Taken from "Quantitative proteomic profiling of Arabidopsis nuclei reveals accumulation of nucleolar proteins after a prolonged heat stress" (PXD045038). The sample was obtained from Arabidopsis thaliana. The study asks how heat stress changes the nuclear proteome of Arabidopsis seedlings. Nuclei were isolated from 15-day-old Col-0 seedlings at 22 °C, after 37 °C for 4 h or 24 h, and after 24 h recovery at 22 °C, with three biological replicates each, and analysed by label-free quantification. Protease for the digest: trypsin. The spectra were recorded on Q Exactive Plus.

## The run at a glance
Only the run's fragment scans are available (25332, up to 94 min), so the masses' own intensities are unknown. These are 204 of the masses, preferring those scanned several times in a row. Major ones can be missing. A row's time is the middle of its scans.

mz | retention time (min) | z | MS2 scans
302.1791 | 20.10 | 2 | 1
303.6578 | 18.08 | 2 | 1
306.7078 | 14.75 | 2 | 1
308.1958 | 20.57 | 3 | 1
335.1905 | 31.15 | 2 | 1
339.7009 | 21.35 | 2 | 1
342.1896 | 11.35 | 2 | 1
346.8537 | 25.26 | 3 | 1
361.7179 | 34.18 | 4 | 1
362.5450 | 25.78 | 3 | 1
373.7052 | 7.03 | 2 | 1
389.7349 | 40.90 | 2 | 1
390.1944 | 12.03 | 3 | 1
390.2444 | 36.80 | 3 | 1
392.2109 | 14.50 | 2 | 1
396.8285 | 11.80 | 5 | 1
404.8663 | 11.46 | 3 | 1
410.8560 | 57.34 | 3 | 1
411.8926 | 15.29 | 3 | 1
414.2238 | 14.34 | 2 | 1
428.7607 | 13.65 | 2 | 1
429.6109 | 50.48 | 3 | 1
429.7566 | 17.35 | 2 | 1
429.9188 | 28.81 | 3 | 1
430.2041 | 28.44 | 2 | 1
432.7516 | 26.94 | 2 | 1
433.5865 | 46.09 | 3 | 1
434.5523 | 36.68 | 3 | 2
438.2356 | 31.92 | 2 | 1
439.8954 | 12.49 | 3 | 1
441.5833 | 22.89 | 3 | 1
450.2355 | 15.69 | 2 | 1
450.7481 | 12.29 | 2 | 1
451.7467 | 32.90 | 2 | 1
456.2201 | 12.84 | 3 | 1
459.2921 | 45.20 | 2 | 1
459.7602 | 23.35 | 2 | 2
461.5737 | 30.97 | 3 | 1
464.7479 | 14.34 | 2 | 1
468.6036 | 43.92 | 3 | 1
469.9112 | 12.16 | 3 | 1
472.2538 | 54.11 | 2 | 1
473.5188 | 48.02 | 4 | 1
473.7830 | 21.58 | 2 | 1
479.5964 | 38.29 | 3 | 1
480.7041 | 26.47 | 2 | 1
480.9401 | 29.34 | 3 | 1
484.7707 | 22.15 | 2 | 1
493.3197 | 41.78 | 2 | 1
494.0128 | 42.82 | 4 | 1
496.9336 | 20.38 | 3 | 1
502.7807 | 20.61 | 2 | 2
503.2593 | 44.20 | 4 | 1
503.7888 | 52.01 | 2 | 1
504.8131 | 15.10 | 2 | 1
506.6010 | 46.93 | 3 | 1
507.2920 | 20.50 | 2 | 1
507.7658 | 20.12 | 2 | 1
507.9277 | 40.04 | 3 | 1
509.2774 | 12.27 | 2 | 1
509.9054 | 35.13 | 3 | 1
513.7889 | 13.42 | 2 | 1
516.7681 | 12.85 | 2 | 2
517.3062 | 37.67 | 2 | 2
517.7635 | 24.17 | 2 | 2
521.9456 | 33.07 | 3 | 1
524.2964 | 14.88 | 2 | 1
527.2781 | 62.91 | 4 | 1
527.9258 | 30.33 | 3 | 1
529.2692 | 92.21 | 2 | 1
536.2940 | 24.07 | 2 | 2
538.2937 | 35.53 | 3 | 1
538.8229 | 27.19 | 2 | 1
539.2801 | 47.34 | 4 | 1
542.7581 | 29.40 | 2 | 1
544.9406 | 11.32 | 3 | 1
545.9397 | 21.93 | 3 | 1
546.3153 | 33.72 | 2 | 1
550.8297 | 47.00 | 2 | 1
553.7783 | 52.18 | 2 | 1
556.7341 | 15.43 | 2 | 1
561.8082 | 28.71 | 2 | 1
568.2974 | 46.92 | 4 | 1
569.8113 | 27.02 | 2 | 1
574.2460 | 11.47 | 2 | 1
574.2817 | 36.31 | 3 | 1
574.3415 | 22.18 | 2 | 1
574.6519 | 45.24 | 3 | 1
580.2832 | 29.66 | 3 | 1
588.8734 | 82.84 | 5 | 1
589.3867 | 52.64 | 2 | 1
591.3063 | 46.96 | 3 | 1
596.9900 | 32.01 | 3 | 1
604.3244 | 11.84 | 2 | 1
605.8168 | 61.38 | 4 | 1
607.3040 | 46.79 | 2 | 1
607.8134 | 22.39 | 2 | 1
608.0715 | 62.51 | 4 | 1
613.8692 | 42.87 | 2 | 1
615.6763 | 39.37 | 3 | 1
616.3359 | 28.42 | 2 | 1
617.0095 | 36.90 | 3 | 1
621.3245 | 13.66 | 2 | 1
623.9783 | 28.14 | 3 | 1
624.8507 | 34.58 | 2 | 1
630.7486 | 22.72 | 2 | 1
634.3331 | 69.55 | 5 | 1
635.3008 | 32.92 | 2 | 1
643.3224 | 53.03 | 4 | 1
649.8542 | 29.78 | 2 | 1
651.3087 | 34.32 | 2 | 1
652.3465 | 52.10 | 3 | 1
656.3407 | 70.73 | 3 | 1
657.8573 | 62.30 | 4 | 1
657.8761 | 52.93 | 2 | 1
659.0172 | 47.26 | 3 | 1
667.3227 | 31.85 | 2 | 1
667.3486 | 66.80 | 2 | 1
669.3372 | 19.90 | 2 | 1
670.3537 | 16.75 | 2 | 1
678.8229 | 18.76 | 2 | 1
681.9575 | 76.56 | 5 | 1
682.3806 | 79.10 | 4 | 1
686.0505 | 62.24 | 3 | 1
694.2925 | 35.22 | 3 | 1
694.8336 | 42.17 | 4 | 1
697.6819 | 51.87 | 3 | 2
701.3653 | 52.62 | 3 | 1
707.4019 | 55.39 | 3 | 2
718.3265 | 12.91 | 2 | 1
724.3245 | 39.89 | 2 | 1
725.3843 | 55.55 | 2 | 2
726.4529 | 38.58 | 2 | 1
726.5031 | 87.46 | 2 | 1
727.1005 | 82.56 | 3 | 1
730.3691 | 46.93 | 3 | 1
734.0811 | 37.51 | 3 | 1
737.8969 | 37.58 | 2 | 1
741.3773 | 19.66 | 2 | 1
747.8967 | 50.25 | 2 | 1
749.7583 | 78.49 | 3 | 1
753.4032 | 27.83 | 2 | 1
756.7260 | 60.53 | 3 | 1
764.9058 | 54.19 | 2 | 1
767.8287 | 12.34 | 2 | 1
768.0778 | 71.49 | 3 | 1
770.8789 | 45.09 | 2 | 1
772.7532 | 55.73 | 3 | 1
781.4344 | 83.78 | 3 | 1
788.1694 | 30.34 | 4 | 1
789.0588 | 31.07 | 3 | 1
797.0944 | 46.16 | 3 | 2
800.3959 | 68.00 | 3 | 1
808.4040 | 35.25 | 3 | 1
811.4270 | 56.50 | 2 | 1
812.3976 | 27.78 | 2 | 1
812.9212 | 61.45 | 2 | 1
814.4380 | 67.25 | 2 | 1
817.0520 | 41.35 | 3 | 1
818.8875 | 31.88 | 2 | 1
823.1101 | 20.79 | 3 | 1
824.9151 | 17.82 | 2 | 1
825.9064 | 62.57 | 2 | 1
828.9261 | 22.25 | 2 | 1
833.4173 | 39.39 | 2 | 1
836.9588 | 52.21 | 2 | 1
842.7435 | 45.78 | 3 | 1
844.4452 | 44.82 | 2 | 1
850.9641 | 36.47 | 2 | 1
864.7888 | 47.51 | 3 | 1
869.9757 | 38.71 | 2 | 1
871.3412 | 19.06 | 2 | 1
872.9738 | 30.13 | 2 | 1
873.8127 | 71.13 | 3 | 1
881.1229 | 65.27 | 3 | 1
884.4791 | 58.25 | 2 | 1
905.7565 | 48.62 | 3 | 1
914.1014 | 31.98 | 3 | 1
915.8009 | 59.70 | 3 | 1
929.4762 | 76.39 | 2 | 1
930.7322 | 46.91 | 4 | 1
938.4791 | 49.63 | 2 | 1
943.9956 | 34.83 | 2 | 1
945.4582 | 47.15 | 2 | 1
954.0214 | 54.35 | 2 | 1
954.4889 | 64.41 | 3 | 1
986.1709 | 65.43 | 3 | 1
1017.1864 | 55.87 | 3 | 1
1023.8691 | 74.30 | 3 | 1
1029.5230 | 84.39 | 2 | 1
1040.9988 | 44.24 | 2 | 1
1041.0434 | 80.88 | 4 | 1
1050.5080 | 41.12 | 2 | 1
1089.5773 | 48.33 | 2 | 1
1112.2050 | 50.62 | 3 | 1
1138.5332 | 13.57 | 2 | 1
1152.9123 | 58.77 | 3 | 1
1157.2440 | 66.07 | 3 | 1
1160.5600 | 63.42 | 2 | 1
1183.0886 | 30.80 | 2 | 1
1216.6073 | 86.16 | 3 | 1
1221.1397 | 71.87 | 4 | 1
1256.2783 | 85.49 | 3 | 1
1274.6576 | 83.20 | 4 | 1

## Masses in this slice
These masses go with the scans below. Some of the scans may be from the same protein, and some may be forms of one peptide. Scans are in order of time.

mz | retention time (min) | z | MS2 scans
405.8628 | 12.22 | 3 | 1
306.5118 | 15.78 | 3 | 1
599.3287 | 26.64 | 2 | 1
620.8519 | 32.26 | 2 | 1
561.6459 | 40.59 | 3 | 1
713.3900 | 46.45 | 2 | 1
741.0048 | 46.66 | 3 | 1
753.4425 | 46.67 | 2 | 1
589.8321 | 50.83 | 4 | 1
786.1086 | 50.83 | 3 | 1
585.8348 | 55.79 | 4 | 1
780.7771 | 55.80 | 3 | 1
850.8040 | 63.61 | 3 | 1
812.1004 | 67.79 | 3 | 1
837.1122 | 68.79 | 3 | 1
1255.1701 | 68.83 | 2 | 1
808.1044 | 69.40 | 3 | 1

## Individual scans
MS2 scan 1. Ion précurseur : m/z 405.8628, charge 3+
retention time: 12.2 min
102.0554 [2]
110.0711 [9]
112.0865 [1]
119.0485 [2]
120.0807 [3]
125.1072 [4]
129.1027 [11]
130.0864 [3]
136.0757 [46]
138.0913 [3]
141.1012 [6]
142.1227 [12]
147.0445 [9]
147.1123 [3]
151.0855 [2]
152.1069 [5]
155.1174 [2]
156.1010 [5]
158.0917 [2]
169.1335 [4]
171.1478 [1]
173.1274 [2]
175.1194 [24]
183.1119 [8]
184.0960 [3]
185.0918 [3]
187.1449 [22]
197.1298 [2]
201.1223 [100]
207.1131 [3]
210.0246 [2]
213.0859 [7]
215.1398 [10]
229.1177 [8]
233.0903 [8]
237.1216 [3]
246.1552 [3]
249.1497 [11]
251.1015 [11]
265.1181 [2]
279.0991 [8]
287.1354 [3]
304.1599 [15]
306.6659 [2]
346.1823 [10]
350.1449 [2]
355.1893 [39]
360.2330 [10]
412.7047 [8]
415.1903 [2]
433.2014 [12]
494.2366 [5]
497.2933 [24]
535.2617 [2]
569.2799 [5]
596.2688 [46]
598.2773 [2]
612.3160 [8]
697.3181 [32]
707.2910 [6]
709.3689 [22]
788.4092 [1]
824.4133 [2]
Peptide candidates:
  DLYDPDHGKR (confidence 0.99)
Protein: ATP sulfurylase 2 (APS2, Q43870)
Matched peaks:
110.07 immonium H
112.09 immonium R-NH3
136.08 immonium Y
158.09 y1-NH3
175.12 y1
185.09 internal-DP-CO
201.12 a2
213.09 internal-DP
229.12 b2
249.15 y4++
251.10 internal-YD-CO
279.10 internal-YD
306.67 y5++
346.18 y6-H2O++
350.14 internal-PDH
355.19 y6++
360.23 y3
412.70 y7++
494.24 y8++
497.29 y4
535.26 internal-PDHGK
612.32 y5
709.37 y6
824.41 y7

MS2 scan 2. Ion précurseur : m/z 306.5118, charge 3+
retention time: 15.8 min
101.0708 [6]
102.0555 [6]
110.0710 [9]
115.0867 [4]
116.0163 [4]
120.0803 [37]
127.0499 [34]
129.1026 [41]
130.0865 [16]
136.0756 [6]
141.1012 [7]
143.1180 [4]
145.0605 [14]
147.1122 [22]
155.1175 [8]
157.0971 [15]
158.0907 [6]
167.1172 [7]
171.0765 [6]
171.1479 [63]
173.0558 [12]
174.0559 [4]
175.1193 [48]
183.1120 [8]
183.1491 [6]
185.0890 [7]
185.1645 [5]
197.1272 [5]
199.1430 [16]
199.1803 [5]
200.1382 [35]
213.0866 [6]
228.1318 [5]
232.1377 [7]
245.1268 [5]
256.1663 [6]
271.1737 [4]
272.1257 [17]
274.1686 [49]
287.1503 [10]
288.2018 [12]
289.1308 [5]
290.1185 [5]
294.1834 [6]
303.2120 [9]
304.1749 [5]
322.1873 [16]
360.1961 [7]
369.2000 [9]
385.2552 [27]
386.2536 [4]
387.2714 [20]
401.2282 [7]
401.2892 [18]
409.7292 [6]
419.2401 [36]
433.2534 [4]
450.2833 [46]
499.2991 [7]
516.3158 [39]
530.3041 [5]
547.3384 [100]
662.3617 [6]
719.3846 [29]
Peptide candidates:
  VVGDPFRK (confidence 0.99)
Protein: Aldehyde dehydrogenase family 2 member B4, mitochondrial (ALDH2B4, Q9SU63)
Matched peaks:
120.08 immonium F
129.10 y1-H2O
130.09 y1-NH3
145.06 internal-GD-CO
147.11 y1
157.10 internal-VG
171.15 a2
173.06 internal-GD
199.14 b2
213.09 internal-DP
245.13 internal-PF
256.17 b3
272.13 internal-VGD
274.17 y4++
303.21 y2
304.17 internal-FR
360.20 y6++
401.23 internal-PFR
409.73 y7++
433.25 y3-NH3
450.28 y3
530.30 y4-NH3
547.34 y4
662.36 y5
719.38 y6

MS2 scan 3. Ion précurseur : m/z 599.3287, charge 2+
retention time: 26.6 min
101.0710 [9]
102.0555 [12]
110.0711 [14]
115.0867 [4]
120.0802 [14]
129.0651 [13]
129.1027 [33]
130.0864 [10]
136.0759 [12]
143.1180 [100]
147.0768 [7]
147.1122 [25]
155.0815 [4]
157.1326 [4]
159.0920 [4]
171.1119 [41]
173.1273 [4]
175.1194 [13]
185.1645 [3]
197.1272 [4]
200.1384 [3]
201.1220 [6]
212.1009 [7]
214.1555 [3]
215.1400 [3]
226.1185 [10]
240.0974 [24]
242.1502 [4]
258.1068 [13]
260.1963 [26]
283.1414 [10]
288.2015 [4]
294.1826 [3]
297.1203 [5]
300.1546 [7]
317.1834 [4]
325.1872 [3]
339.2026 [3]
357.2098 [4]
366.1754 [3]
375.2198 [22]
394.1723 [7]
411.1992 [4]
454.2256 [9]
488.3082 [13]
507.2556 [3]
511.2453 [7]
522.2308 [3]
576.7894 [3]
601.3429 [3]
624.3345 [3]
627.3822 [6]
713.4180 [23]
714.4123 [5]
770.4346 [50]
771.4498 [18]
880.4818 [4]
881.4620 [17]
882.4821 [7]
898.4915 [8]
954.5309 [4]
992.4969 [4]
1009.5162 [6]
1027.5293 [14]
Peptide candidates:
  GIEQGPQIDLK (confidence 0.99)
Protein: Aldehyde dehydrogenase family 2 member B4, mitochondrial (ALDH2B4, Q9SU63)
Matched peaks:
101.07 immonium Q
102.06 immonium E
129.10 y1-H2O
130.09 y1-NH3
143.12 a2
147.11 y1
155.08 internal-GP
171.11 b2
214.16 internal-QI-CO
226.12 internal-PQ
240.10 internal-EQ-H2O
242.15 internal-QI
258.11 internal-EQ
260.20 y2
300.15 b3
339.20 internal-PQI
357.21 y6++
375.22 y3
411.20 internal-QGPQ
454.23 internal-PQID
488.31 y4
713.42 y6
770.43 y7
880.48 y8-H2O
881.46 y8-NH3
898.49 y8
1009.52 y9-H2O
1027.53 y9

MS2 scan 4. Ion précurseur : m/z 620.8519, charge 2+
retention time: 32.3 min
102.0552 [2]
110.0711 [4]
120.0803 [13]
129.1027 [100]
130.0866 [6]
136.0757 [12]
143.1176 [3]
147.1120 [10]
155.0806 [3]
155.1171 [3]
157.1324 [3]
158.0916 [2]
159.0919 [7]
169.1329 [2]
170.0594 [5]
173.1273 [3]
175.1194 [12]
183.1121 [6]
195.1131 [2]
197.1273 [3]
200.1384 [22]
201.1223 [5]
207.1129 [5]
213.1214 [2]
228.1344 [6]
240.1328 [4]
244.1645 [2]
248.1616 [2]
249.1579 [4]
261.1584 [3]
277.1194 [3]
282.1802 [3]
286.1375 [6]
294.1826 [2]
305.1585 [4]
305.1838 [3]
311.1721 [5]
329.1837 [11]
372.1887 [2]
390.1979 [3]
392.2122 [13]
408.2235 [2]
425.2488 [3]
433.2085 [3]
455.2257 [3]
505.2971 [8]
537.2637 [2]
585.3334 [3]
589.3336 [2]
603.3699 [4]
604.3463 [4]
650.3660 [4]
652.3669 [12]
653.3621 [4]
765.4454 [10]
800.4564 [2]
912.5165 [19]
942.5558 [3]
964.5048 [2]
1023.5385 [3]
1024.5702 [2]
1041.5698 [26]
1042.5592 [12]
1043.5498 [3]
Peptide candidates:
  AKEFLFISGTK (confidence 0.99)
Protein: ATP sulfurylase 2 (APS2, Q43870)
Matched peaks:
102.06 immonium E
120.08 immonium F
129.10 y1-H2O
130.09 y1-NH3
147.11 y1
183.11 b2-NH3
200.14 b2
248.16 y2
305.18 y3
311.17 b3-H2O
329.18 b3
392.21 y4
425.25 b7++
505.30 y5
585.33 y10++
589.33 b5
652.37 y6
765.45 y7
912.52 y8
1023.54 y9-H2O
1041.57 y9

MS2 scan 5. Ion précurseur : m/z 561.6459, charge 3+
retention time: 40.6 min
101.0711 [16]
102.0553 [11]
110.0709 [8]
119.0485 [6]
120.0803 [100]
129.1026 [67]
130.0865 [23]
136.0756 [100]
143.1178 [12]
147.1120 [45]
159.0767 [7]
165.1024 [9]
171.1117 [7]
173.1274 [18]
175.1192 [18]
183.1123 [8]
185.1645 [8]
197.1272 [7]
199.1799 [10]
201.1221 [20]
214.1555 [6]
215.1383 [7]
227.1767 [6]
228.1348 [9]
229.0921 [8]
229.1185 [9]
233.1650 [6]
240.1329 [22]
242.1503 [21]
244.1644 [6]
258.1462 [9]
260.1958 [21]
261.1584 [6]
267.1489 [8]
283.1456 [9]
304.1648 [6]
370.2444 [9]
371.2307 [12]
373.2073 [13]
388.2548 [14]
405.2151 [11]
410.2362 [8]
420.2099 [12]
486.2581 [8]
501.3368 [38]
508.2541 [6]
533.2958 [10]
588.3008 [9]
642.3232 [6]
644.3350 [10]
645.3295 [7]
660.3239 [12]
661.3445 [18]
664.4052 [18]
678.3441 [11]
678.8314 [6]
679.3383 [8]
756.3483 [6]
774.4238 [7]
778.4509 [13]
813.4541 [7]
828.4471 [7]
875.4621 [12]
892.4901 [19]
Peptide candidates:
  EKGIYSLNNYLQIK (confidence 0.99)
Protein: Aldehyde dehydrogenase family 2 member B4, mitochondrial (ALDH2B4, Q9SU63)
Matched peaks:
101.07 immonium Q
102.06 a1
129.10 y1-H2O
130.09 y1-NH3
136.08 immonium Y
147.11 y1
240.13 b2-H2O
258.15 b2
260.20 y2
370.24 y3-H2O
371.23 y3-NH3
388.25 y3
405.22 internal-YLQ
410.24 b4-H2O
501.34 y4
660.32 b6-H2O
664.41 y5
678.34 b6
778.45 y6
875.46 y7-NH3
892.49 y7

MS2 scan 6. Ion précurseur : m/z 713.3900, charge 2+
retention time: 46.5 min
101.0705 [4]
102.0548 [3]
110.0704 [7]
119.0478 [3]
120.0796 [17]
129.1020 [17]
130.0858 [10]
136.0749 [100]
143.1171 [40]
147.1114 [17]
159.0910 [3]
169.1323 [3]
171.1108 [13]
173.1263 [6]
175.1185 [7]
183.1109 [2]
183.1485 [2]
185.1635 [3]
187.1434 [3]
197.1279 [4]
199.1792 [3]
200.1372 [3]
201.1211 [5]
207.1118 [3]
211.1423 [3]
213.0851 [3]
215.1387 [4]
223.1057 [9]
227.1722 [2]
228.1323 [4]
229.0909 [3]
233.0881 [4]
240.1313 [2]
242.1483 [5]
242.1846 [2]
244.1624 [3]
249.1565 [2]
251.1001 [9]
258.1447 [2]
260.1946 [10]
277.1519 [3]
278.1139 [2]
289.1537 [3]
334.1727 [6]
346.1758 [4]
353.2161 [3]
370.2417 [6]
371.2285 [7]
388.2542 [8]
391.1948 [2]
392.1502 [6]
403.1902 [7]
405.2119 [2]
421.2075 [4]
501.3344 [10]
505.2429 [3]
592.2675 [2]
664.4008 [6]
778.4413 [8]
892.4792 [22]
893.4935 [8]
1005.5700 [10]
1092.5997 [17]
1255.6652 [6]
Against scan 5, this peptide measures about 257.15 Da lighter. Shared peaks include scan 5's y1, y2, y3, y4, y5, y6 and y7.
Peptide candidates:
  GIYSLNNYLQIK (confidence 0.99)
Protein: Aldehyde dehydrogenase family 2 member B4, mitochondrial (ALDH2B4, Q9SU63)
Matched peaks:
101.07 immonium Q
129.10 y1-H2O
130.09 y1-NH3
136.07 immonium Y
143.12 a2
147.11 y1
171.11 b2
173.13 internal-SL-CO
183.11 internal-SL-H2O
200.14 internal-LN-CO
201.12 internal-SL
223.11 internal-YS-CO
228.13 internal-LN
229.09 internal-NN
242.15 internal-LQ
242.18 y2-H2O
249.16 internal-IY-CO
251.10 internal-YS
260.19 y2
277.15 internal-IY
278.11 internal-NY
334.17 b3
370.24 y3-H2O
371.23 y3-NH3
388.25 y3
391.19 internal-NYL
403.19 b4-H2O
405.21 internal-YLQ
421.21 b4
501.33 y4
664.40 y5
778.44 y6
892.48 y7
1005.57 y8
1092.60 y9
1255.67 y10

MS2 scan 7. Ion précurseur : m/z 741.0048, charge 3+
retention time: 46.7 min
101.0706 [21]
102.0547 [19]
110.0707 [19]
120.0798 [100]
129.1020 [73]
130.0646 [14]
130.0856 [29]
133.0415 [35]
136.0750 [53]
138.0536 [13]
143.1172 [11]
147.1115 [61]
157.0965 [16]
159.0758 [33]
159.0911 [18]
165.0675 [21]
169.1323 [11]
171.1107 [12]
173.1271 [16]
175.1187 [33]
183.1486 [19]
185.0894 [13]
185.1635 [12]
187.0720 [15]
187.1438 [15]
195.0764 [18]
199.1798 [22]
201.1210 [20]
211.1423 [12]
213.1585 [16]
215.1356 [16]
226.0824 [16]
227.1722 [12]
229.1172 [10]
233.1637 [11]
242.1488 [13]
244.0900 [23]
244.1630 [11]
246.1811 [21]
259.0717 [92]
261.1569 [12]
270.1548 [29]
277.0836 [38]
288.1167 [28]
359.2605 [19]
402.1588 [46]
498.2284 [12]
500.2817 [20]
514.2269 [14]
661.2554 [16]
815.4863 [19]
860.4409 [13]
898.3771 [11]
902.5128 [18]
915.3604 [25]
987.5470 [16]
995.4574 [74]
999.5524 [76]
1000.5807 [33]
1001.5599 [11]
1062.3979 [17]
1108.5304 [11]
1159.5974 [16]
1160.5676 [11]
Peptide candidates:
  TGENPPDGFM(ox)C(cam)PSGWNVLVK (confidence 0.99)
Protein: ATP sulfurylase 2 (APS2, Q43870)
Matched peaks:
102.05 immonium E
120.08 immonium F
129.10 y1-H2O
130.09 y1-NH3
133.04 immonium C(cam)
147.11 y1
159.08 b2
159.09 immonium W
246.18 y2
288.12 b3
359.26 y3
402.16 b4
500.28 y9++
514.23 internal-PPDGF
815.49 y7
902.51 y8
999.55 y9
1062.40 b10
1159.60 y10

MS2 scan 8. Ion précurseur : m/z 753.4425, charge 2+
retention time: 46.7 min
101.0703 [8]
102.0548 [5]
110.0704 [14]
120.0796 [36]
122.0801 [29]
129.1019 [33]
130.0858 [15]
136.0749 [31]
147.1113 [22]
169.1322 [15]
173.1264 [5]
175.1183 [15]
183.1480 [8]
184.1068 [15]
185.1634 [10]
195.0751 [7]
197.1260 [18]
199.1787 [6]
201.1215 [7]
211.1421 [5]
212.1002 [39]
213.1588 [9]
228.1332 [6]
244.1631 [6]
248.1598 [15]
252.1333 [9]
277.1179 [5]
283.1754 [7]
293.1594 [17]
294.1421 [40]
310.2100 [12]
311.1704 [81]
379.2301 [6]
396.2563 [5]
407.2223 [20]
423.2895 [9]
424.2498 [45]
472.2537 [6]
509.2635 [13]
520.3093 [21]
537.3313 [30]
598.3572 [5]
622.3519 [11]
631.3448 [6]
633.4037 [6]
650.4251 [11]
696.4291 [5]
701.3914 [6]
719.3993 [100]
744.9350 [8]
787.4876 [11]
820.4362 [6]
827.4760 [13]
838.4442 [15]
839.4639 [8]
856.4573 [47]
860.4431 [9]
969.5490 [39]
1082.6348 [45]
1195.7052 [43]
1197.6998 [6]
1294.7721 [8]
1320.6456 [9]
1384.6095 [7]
Peptide candidates:
  NPVLLLHPLGGFTK (confidence 0.99)
Protein: ATP sulfurylase 2 (APS2, Q43870)
Matched peaks:
110.07 immonium H
120.08 immonium F
129.10 y1-H2O
130.09 y1-NH3
147.11 y1
169.13 internal-PV-CO
183.15 internal-PL-CO
184.11 a2
185.16 internal-VL-CO
195.08 b2-NH3
197.13 internal-PV
211.14 internal-PL
212.10 b2
213.16 internal-VL
228.13 internal-LGG
248.16 y2
283.18 a3
293.16 b3-H2O
294.14 b3-NH3
310.21 internal-PVL
311.17 b3
396.26 a4
407.22 b4-NH3
423.29 internal-PVLL
424.25 b4
472.25 internal-PLGGF
509.26 y5
520.31 b5-NH3
537.33 b5
598.36 y11++
622.35 y6
633.40 b6-NH3
650.43 b6
696.43 y13++
701.39 y7-H2O
719.40 y7
744.94 prec-NH3++
787.49 b7
838.44 y8-H2O
856.46 y8
969.55 y9
1082.63 y10
1195.71 y11
1294.77 y12

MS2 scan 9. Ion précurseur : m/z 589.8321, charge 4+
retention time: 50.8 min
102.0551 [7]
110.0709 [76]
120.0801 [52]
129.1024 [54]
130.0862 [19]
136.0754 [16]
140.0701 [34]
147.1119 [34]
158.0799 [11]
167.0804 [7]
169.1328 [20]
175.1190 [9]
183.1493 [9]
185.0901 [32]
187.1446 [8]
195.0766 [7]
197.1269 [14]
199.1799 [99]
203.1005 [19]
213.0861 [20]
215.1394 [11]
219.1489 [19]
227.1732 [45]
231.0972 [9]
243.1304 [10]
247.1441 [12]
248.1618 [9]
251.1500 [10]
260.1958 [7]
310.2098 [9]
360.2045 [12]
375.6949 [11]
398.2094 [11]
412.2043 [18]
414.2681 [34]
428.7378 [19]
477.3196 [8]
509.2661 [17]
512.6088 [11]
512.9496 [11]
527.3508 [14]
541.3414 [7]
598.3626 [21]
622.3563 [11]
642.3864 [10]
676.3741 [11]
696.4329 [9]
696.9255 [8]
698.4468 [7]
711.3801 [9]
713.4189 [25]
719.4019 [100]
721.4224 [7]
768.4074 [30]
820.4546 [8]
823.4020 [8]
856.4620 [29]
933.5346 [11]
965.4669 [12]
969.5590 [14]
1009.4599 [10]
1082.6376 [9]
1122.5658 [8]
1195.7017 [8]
Against scan 8, this peptide measures about 850.43 Da heavier. Recurring here: that scan's y6, y7, y8, y9, y10, y11, y11++ and y13++.
Peptide candidates:
  LLEM(ox)GYKNPVLLLHPLGGFTK (confidence 0.99)
Protein: ATP sulfurylase 2 (APS2, Q43870)
Matched peaks:
102.06 immonium E
110.07 immonium H
120.08 immonium F
129.10 y1-H2O
130.09 y1-NH3
136.08 immonium Y
147.11 y1
169.13 internal-PV-CO
197.13 internal-PV
199.18 a2
215.14 internal-LE-CO
227.17 b2
243.13 internal-LE
248.16 y2
251.15 internal-LH
310.21 internal-PVL
360.20 y7++
428.74 y8++
509.27 y5
598.36 y11++
622.36 y6
696.43 y13++
719.40 y7
856.46 y8
965.47 b8
969.56 y9
1082.64 y10
1195.70 y11

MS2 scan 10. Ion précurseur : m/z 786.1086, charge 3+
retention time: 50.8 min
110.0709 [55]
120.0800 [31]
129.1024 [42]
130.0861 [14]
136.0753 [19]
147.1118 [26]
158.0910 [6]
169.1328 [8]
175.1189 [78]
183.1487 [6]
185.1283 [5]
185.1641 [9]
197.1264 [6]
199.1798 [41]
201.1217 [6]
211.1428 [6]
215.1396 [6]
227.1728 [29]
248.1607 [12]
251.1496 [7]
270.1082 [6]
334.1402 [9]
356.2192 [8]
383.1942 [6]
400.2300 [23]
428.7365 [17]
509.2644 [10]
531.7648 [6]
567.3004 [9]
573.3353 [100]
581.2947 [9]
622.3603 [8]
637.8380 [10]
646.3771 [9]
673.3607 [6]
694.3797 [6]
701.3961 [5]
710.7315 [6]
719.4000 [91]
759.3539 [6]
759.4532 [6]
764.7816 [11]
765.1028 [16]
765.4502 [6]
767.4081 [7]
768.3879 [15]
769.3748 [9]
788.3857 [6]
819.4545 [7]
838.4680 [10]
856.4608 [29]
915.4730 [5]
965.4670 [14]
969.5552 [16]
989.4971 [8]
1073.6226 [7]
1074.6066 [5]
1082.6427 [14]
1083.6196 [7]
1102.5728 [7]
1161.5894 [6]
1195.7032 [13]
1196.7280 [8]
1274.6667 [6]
The same neutral mass as scan 9, at another charge and at about the same time. Shared peaks include that scan's y5, y6, y7, y8, y8++, y9, y10 and y11.
Peptide candidates:
  LLEM(ox)GYKNPVLLLHPLGGFTK (confidence 0.99)
Protein: ATP sulfurylase 2 (APS2, Q43870)
Matched peaks:
110.07 immonium H
120.08 immonium F
129.10 y1-H2O
130.09 y1-NH3
136.08 immonium Y
147.11 y1
169.13 internal-PV-CO
183.15 internal-PL-CO
197.13 internal-PV
199.18 a2
211.14 internal-PL
227.17 b2
248.16 y2
251.15 internal-LH
356.22 b3
428.74 y8++
509.26 y5
531.76 b9++
581.29 b10++
622.36 y6
637.84 b11++
694.38 b12++
701.40 y7-H2O
719.40 y7
819.45 b14++
838.47 y8-H2O
856.46 y8
965.47 b8
969.56 y9
1082.64 y10
1161.59 b10
1195.70 y11
1274.67 b11

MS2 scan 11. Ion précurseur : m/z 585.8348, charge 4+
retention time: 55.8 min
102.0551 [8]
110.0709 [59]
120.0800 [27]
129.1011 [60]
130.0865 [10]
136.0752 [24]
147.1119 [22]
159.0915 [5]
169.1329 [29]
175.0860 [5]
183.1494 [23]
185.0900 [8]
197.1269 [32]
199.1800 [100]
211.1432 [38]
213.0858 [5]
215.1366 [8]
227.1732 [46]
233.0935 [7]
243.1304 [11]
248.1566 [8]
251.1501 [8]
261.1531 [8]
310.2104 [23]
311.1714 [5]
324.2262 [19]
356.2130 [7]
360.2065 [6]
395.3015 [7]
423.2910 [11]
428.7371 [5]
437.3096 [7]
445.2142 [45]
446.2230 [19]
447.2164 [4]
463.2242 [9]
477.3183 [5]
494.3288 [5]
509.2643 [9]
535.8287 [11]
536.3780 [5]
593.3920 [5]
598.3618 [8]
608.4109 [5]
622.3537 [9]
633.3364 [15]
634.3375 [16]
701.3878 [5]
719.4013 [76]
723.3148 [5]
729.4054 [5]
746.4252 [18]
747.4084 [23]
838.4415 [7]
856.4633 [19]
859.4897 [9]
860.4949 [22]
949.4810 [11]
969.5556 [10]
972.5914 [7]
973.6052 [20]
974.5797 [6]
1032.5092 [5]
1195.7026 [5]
Against scan 9, the neutral mass is about 15.99 Da lighter. The peaks in common include that scan's y6, y7, y7++, y8, y8++, y9, y11 and y11++. Shifted by that mass: that scan's b8 to 949.48.
Peptide candidates:
  LLEMGYKNPVLLLHPLGGFTK (confidence 0.99)
Protein: ATP sulfurylase 2 (APS2, Q43870)
Matched peaks:
102.06 immonium E
110.07 immonium H
120.08 immonium F
129.10 y1-H2O
130.09 y1-NH3
136.08 immonium Y
147.11 y1
169.13 internal-PV-CO
183.15 internal-PL-CO
197.13 internal-PV
199.18 a2
211.14 internal-PL
215.14 internal-LE-CO
227.17 b2
243.13 internal-LE
248.16 y2
251.15 internal-LH
310.21 internal-PVL
311.17 internal-NPV
356.21 b3
360.21 y7++
423.29 internal-PVLL
428.74 y8++
463.22 internal-GYKN
477.32 internal-LLLH
509.26 y5
536.38 internal-PVLLL
598.36 y11++
622.35 y6
701.39 y7-H2O
719.40 y7
838.44 y8-H2O
856.46 y8
949.48 b8
969.56 y9
1195.70 y11

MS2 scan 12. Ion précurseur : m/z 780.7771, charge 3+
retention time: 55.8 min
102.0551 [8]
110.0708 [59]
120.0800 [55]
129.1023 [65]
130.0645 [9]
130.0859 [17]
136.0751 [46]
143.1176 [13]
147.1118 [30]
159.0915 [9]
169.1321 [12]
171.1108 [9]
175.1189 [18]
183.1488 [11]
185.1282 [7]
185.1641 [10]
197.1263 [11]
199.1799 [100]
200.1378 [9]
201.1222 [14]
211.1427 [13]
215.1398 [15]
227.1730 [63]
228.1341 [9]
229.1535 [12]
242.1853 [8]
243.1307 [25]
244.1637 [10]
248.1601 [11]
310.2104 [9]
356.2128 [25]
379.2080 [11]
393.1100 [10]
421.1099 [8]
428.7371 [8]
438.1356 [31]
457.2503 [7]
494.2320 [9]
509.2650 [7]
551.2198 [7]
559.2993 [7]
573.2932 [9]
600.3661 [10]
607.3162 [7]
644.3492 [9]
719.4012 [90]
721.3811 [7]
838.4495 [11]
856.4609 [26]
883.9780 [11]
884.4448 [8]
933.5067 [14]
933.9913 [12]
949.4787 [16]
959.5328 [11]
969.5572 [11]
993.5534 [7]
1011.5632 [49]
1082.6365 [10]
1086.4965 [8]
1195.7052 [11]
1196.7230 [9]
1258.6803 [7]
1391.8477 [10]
The same neutral mass as scan 11, in a different charge state and at about the same time. Shared peaks include scan 11's y1, y2, y5, y7, y8, y8++, y9 and y11.
Peptide candidates:
  LLEMGYKNPVLLLHPLGGFTK (confidence 0.99)
Protein: ATP sulfurylase 2 (APS2, Q43870)
Matched peaks:
102.06 immonium E
110.07 immonium H
120.08 immonium F
129.10 y1-H2O
130.09 y1-NH3
136.08 immonium Y
143.12 internal-LG-CO
147.11 y1
169.13 internal-PV-CO
171.11 internal-LG
183.15 internal-PL-CO
197.13 internal-PV
199.18 a2
211.14 internal-PL
215.14 internal-LE-CO
227.17 b2
228.13 internal-LGG
243.13 internal-LE
248.16 y2
310.21 internal-PVL
356.21 b3
428.74 y8++
509.27 y5
573.29 b10++
719.40 y7
838.45 y8-H2O
856.46 y8
949.48 b8
969.56 y9
1082.64 y10
1195.71 y11
1258.68 b11
1391.85 y13

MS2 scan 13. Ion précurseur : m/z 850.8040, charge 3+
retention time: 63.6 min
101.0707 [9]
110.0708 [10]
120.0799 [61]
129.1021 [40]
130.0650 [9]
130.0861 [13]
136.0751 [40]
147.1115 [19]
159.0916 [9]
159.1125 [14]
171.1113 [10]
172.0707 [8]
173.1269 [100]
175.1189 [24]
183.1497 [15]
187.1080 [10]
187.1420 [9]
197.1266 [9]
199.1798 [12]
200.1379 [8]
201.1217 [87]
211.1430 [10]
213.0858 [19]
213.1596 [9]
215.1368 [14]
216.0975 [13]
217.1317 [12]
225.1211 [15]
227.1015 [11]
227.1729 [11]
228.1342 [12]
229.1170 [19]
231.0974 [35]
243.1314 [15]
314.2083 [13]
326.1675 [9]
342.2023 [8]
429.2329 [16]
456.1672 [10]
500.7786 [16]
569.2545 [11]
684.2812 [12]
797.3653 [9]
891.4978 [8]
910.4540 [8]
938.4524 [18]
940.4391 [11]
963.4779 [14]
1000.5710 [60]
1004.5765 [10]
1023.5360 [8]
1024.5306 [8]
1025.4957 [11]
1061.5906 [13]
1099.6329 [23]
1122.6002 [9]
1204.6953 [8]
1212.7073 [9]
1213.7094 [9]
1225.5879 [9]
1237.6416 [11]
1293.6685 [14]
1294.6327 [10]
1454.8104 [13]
Peptide candidates:
  SLIDPDGGELVELIVPETEIGVKK (confidence 0.90)
Protein: ATP sulfurylase 2 (APS2, Q43870)
Matched peaks:
129.10 y1-H2O
130.09 y1-NH3
147.11 y1
173.13 a2
201.12 b2
314.21 b3
326.17 internal-IDP
342.20 internal-LID
429.23 b4
456.17 internal-PDGGE
500.78 y9++
569.25 internal-PDGGEL
1000.57 y9
1061.59 y20++
1099.63 y10
1212.71 y11
1213.71 y11 13C
1225.59 b12

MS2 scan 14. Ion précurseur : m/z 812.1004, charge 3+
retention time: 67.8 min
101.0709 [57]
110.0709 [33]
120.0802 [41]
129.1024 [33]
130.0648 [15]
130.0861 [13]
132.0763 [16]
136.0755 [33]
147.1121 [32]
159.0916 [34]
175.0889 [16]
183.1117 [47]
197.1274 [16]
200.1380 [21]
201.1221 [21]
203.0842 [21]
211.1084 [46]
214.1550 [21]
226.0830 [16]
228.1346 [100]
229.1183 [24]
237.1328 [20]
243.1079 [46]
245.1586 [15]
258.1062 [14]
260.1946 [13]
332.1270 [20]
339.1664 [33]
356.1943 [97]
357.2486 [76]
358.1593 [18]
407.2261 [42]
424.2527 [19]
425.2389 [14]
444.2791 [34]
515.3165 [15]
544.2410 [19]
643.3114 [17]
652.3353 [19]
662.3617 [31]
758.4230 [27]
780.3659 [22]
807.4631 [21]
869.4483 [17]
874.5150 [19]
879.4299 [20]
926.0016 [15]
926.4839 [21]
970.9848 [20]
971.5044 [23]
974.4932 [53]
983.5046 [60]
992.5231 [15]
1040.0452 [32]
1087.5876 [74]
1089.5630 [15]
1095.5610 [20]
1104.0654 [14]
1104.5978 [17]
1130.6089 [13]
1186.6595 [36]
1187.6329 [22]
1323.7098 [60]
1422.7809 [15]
Peptide candidates:
  LNQIDLEWVHVISEGWASPLK (confidence 0.99)
Protein: ATP sulfurylase 2 (APS2, Q43870)
Matched peaks:
101.07 immonium Q
110.07 immonium H
129.10 y1-H2O
130.09 y1-NH3
147.11 y1
159.09 immonium W
183.11 internal-IS-H2O
200.14 a2
201.12 internal-IS
211.11 b2-NH3
228.13 b2
229.12 internal-ID
237.13 internal-VH
243.11 internal-NQ
260.19 y2
339.17 b3-NH3
356.19 b3
357.25 y3
358.16 internal-DLE
444.28 y4
515.32 y5
544.24 internal-DLEW
662.36 y12++
758.42 y7
869.45 y15++
926.00 y16++
974.49 y9
983.50 y17++
1040.05 y18++
1087.59 y10
1095.56 y19-NH3++
1104.07 y19++
1186.66 y11
1323.71 y12
1422.78 y13

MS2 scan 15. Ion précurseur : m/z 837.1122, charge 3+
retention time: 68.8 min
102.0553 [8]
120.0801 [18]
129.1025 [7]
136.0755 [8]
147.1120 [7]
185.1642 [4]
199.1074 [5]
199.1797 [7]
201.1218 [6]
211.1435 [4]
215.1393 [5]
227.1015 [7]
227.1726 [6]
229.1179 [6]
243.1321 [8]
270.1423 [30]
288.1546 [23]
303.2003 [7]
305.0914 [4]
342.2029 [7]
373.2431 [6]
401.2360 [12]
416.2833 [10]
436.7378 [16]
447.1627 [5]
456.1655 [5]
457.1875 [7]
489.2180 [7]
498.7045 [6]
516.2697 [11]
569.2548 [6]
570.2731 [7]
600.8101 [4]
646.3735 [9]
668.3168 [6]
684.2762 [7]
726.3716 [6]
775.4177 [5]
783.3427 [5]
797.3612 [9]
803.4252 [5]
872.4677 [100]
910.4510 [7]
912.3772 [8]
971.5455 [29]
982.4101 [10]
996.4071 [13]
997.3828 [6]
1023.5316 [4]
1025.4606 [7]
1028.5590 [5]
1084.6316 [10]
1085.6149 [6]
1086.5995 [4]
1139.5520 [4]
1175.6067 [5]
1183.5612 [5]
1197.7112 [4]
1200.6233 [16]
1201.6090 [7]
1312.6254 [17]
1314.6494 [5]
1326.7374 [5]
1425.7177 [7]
Peptide candidates:
  SSLIDPDGGELVELIVPETEIGVK (confidence 0.99)
Protein: ATP sulfurylase 2 (APS2, Q43870)
Matched peaks:
102.06 immonium E
129.10 y1-H2O
147.11 y1
199.11 internal-PE-CO
199.18 internal-LI-CO
201.12 internal-SL
215.14 internal-EL-CO
227.10 internal-PE
227.17 internal-LI
229.12 internal-ID
243.13 internal-EL
270.14 b3-H2O
288.15 b3
303.20 y3
342.20 internal-LID
373.24 a4
401.24 b4
416.28 y4
436.74 y8++
457.19 internal-PETE
516.27 b5
569.25 internal-PDGGEL
570.27 internal-PETEI
646.37 y6
775.42 y7
872.47 y8
971.55 y9
1084.63 y10
1183.56 b12
1197.71 y11
1312.63 b13
1326.74 y12
1425.72 b14

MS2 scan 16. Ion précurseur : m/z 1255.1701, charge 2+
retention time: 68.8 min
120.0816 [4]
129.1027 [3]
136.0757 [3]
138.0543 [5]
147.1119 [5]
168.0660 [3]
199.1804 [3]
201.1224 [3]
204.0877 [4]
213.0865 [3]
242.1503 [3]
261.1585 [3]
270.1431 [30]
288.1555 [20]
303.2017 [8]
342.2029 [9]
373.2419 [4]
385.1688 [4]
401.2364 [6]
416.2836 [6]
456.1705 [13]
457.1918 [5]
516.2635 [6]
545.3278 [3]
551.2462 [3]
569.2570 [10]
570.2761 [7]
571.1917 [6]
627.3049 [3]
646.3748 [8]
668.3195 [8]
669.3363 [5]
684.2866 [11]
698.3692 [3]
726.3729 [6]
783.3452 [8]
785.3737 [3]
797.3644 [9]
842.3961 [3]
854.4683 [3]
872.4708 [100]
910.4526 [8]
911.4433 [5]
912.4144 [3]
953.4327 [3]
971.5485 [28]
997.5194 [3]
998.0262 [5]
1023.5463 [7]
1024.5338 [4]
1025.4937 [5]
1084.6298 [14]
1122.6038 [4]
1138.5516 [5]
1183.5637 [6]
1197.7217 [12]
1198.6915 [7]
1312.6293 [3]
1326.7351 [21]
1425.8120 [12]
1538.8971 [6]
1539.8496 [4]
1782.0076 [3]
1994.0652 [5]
Same neutral mass as scan 15, in a different charge state and at about the same time. Shared peaks include that scan's y3, y4, y6, y8, y9, y10, y11 and y12.
Peptide candidates:
  SSLIDPDGGELVELIVPETEIGVK (confidence 0.99)
Protein: ATP sulfurylase 2 (APS2, Q43870)
Matched peaks:
129.10 y1-H2O
147.11 y1
201.12 internal-SL
213.09 internal-DP
270.14 b3-H2O
288.16 b3
303.20 y3
342.20 internal-LID
373.24 a4
401.24 b4
416.28 y4
456.17 internal-PDGGE
457.19 internal-PETE
516.26 b5
545.33 y5
569.26 internal-PDGGEL
570.28 internal-PETEI
646.37 y6
785.37 b8
842.40 b9
854.47 y8-H2O
872.47 y8
953.43 b10-H2O
971.55 y9
997.52 y19++
998.03 y19++ 13C
1084.63 y10
1183.56 b12
1197.72 y11
1312.63 b13
1326.74 y12
1425.81 y13
1538.90 y14
1782.01 y17
1994.07 y19

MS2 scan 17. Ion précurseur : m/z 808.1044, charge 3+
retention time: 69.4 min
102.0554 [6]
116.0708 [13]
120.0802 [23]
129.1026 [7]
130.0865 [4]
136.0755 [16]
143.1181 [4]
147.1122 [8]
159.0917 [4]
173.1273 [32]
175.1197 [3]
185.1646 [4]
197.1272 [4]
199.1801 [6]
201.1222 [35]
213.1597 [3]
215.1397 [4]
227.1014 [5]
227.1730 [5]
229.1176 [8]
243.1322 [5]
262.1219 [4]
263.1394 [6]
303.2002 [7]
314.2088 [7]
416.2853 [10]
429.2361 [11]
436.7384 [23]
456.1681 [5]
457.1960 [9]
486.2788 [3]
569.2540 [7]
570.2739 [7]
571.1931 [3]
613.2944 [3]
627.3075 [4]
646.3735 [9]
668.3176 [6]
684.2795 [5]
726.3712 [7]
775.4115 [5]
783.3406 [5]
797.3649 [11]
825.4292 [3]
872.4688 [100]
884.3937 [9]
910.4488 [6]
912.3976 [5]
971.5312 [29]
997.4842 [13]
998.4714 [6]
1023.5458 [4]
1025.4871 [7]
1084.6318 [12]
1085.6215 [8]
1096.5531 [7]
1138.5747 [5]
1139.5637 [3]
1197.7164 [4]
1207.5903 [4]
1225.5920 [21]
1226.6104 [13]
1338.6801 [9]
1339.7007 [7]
Relative to scan 15, the neutral mass is about 87.02 Da lighter. Recurring here: that scan's y4, y6, y7, y8, y8++, y9, y10 and y11. Moved by the same mass: that scan's b4 to 314.21 (b3 here), b5 to 429.24 (b4 here), b12 to 1096.55 (b11 here), b13 to 1225.59 (b12 here), b14 to 1338.68 (b13 here).
Peptide candidates:
  SLIDPDGGELVELIVPETEIGVK (confidence 0.99)
Protein: ATP sulfurylase 2 (APS2, Q43870)
Matched peaks:
102.06 immonium E
129.10 y1-H2O
130.09 y1-NH3
147.11 y1
173.13 a2
185.16 internal-LV-CO
197.13 internal-VP
199.18 internal-LI-CO
201.12 b2
213.16 internal-LV
215.14 internal-EL-CO
227.10 internal-PE
227.17 internal-LI
229.12 internal-ID
243.13 internal-EL
303.20 y3
314.21 b3
416.29 y4
429.24 b4
436.74 y8++
456.17 internal-PDGGE
486.28 y9++
569.25 internal-PDGGEL
570.27 internal-PETEI
646.37 y6
775.41 y7
872.47 y8
884.39 b9
971.53 y9
997.48 b10
1084.63 y10
1096.55 b11
1197.72 y11
1207.59 b12-H2O
1225.59 b12
1338.68 b13

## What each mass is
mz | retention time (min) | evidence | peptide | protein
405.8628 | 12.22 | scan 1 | DLYDPDHGKR | APS2
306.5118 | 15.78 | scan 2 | VVGDPFRK | ALDH2B4
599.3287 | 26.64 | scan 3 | GIEQGPQIDLK | ALDH2B4
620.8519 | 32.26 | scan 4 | AKEFLFISGTK | APS2
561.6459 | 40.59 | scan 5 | EKGIYSLNNYLQIK | ALDH2B4
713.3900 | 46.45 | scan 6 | GIYSLNNYLQIK | ALDH2B4
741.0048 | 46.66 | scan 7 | TGENPPDGFM(ox)C(cam)PSGWNVLVK | APS2
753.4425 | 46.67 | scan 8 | NPVLLLHPLGGFTK | APS2
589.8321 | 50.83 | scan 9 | LLEM(ox)GYKNPVLLLHPLGGFTK | APS2
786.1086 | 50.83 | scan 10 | LLEM(ox)GYKNPVLLLHPLGGFTK | APS2
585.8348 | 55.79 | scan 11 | LLEMGYKNPVLLLHPLGGFTK | APS2
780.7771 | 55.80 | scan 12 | LLEMGYKNPVLLLHPLGGFTK | APS2
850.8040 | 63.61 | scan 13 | SLIDPDGGELVELIVPETEIGVKK | APS2
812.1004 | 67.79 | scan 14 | LNQIDLEWVHVISEGWASPLK | APS2
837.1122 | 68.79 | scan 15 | SSLIDPDGGELVELIVPETEIGVK | APS2
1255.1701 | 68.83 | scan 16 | SSLIDPDGGELVELIVPETEIGVK | APS2
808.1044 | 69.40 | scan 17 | SLIDPDGGELVELIVPETEIGVK | APS2

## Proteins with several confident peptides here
- Scans 1, 4, 7, 8, 9, 10, 11, 12, 13, 14, 15, 16 and 17: 9 peptides of ATP sulfurylase 2 (APS2, Q43870). These scans cover residues 62-86, 97-117, 281-301, 377-386, 422-432 and 439-458 of its 476 residues.
- Scans 2, 3, 5 and 6: 4 peptides of Aldehyde dehydrogenase family 2 member B4, mitochondrial (ALDH2B4, Q9SU63). These scans cover residues 367-385 and 513-526 of its 538 residues.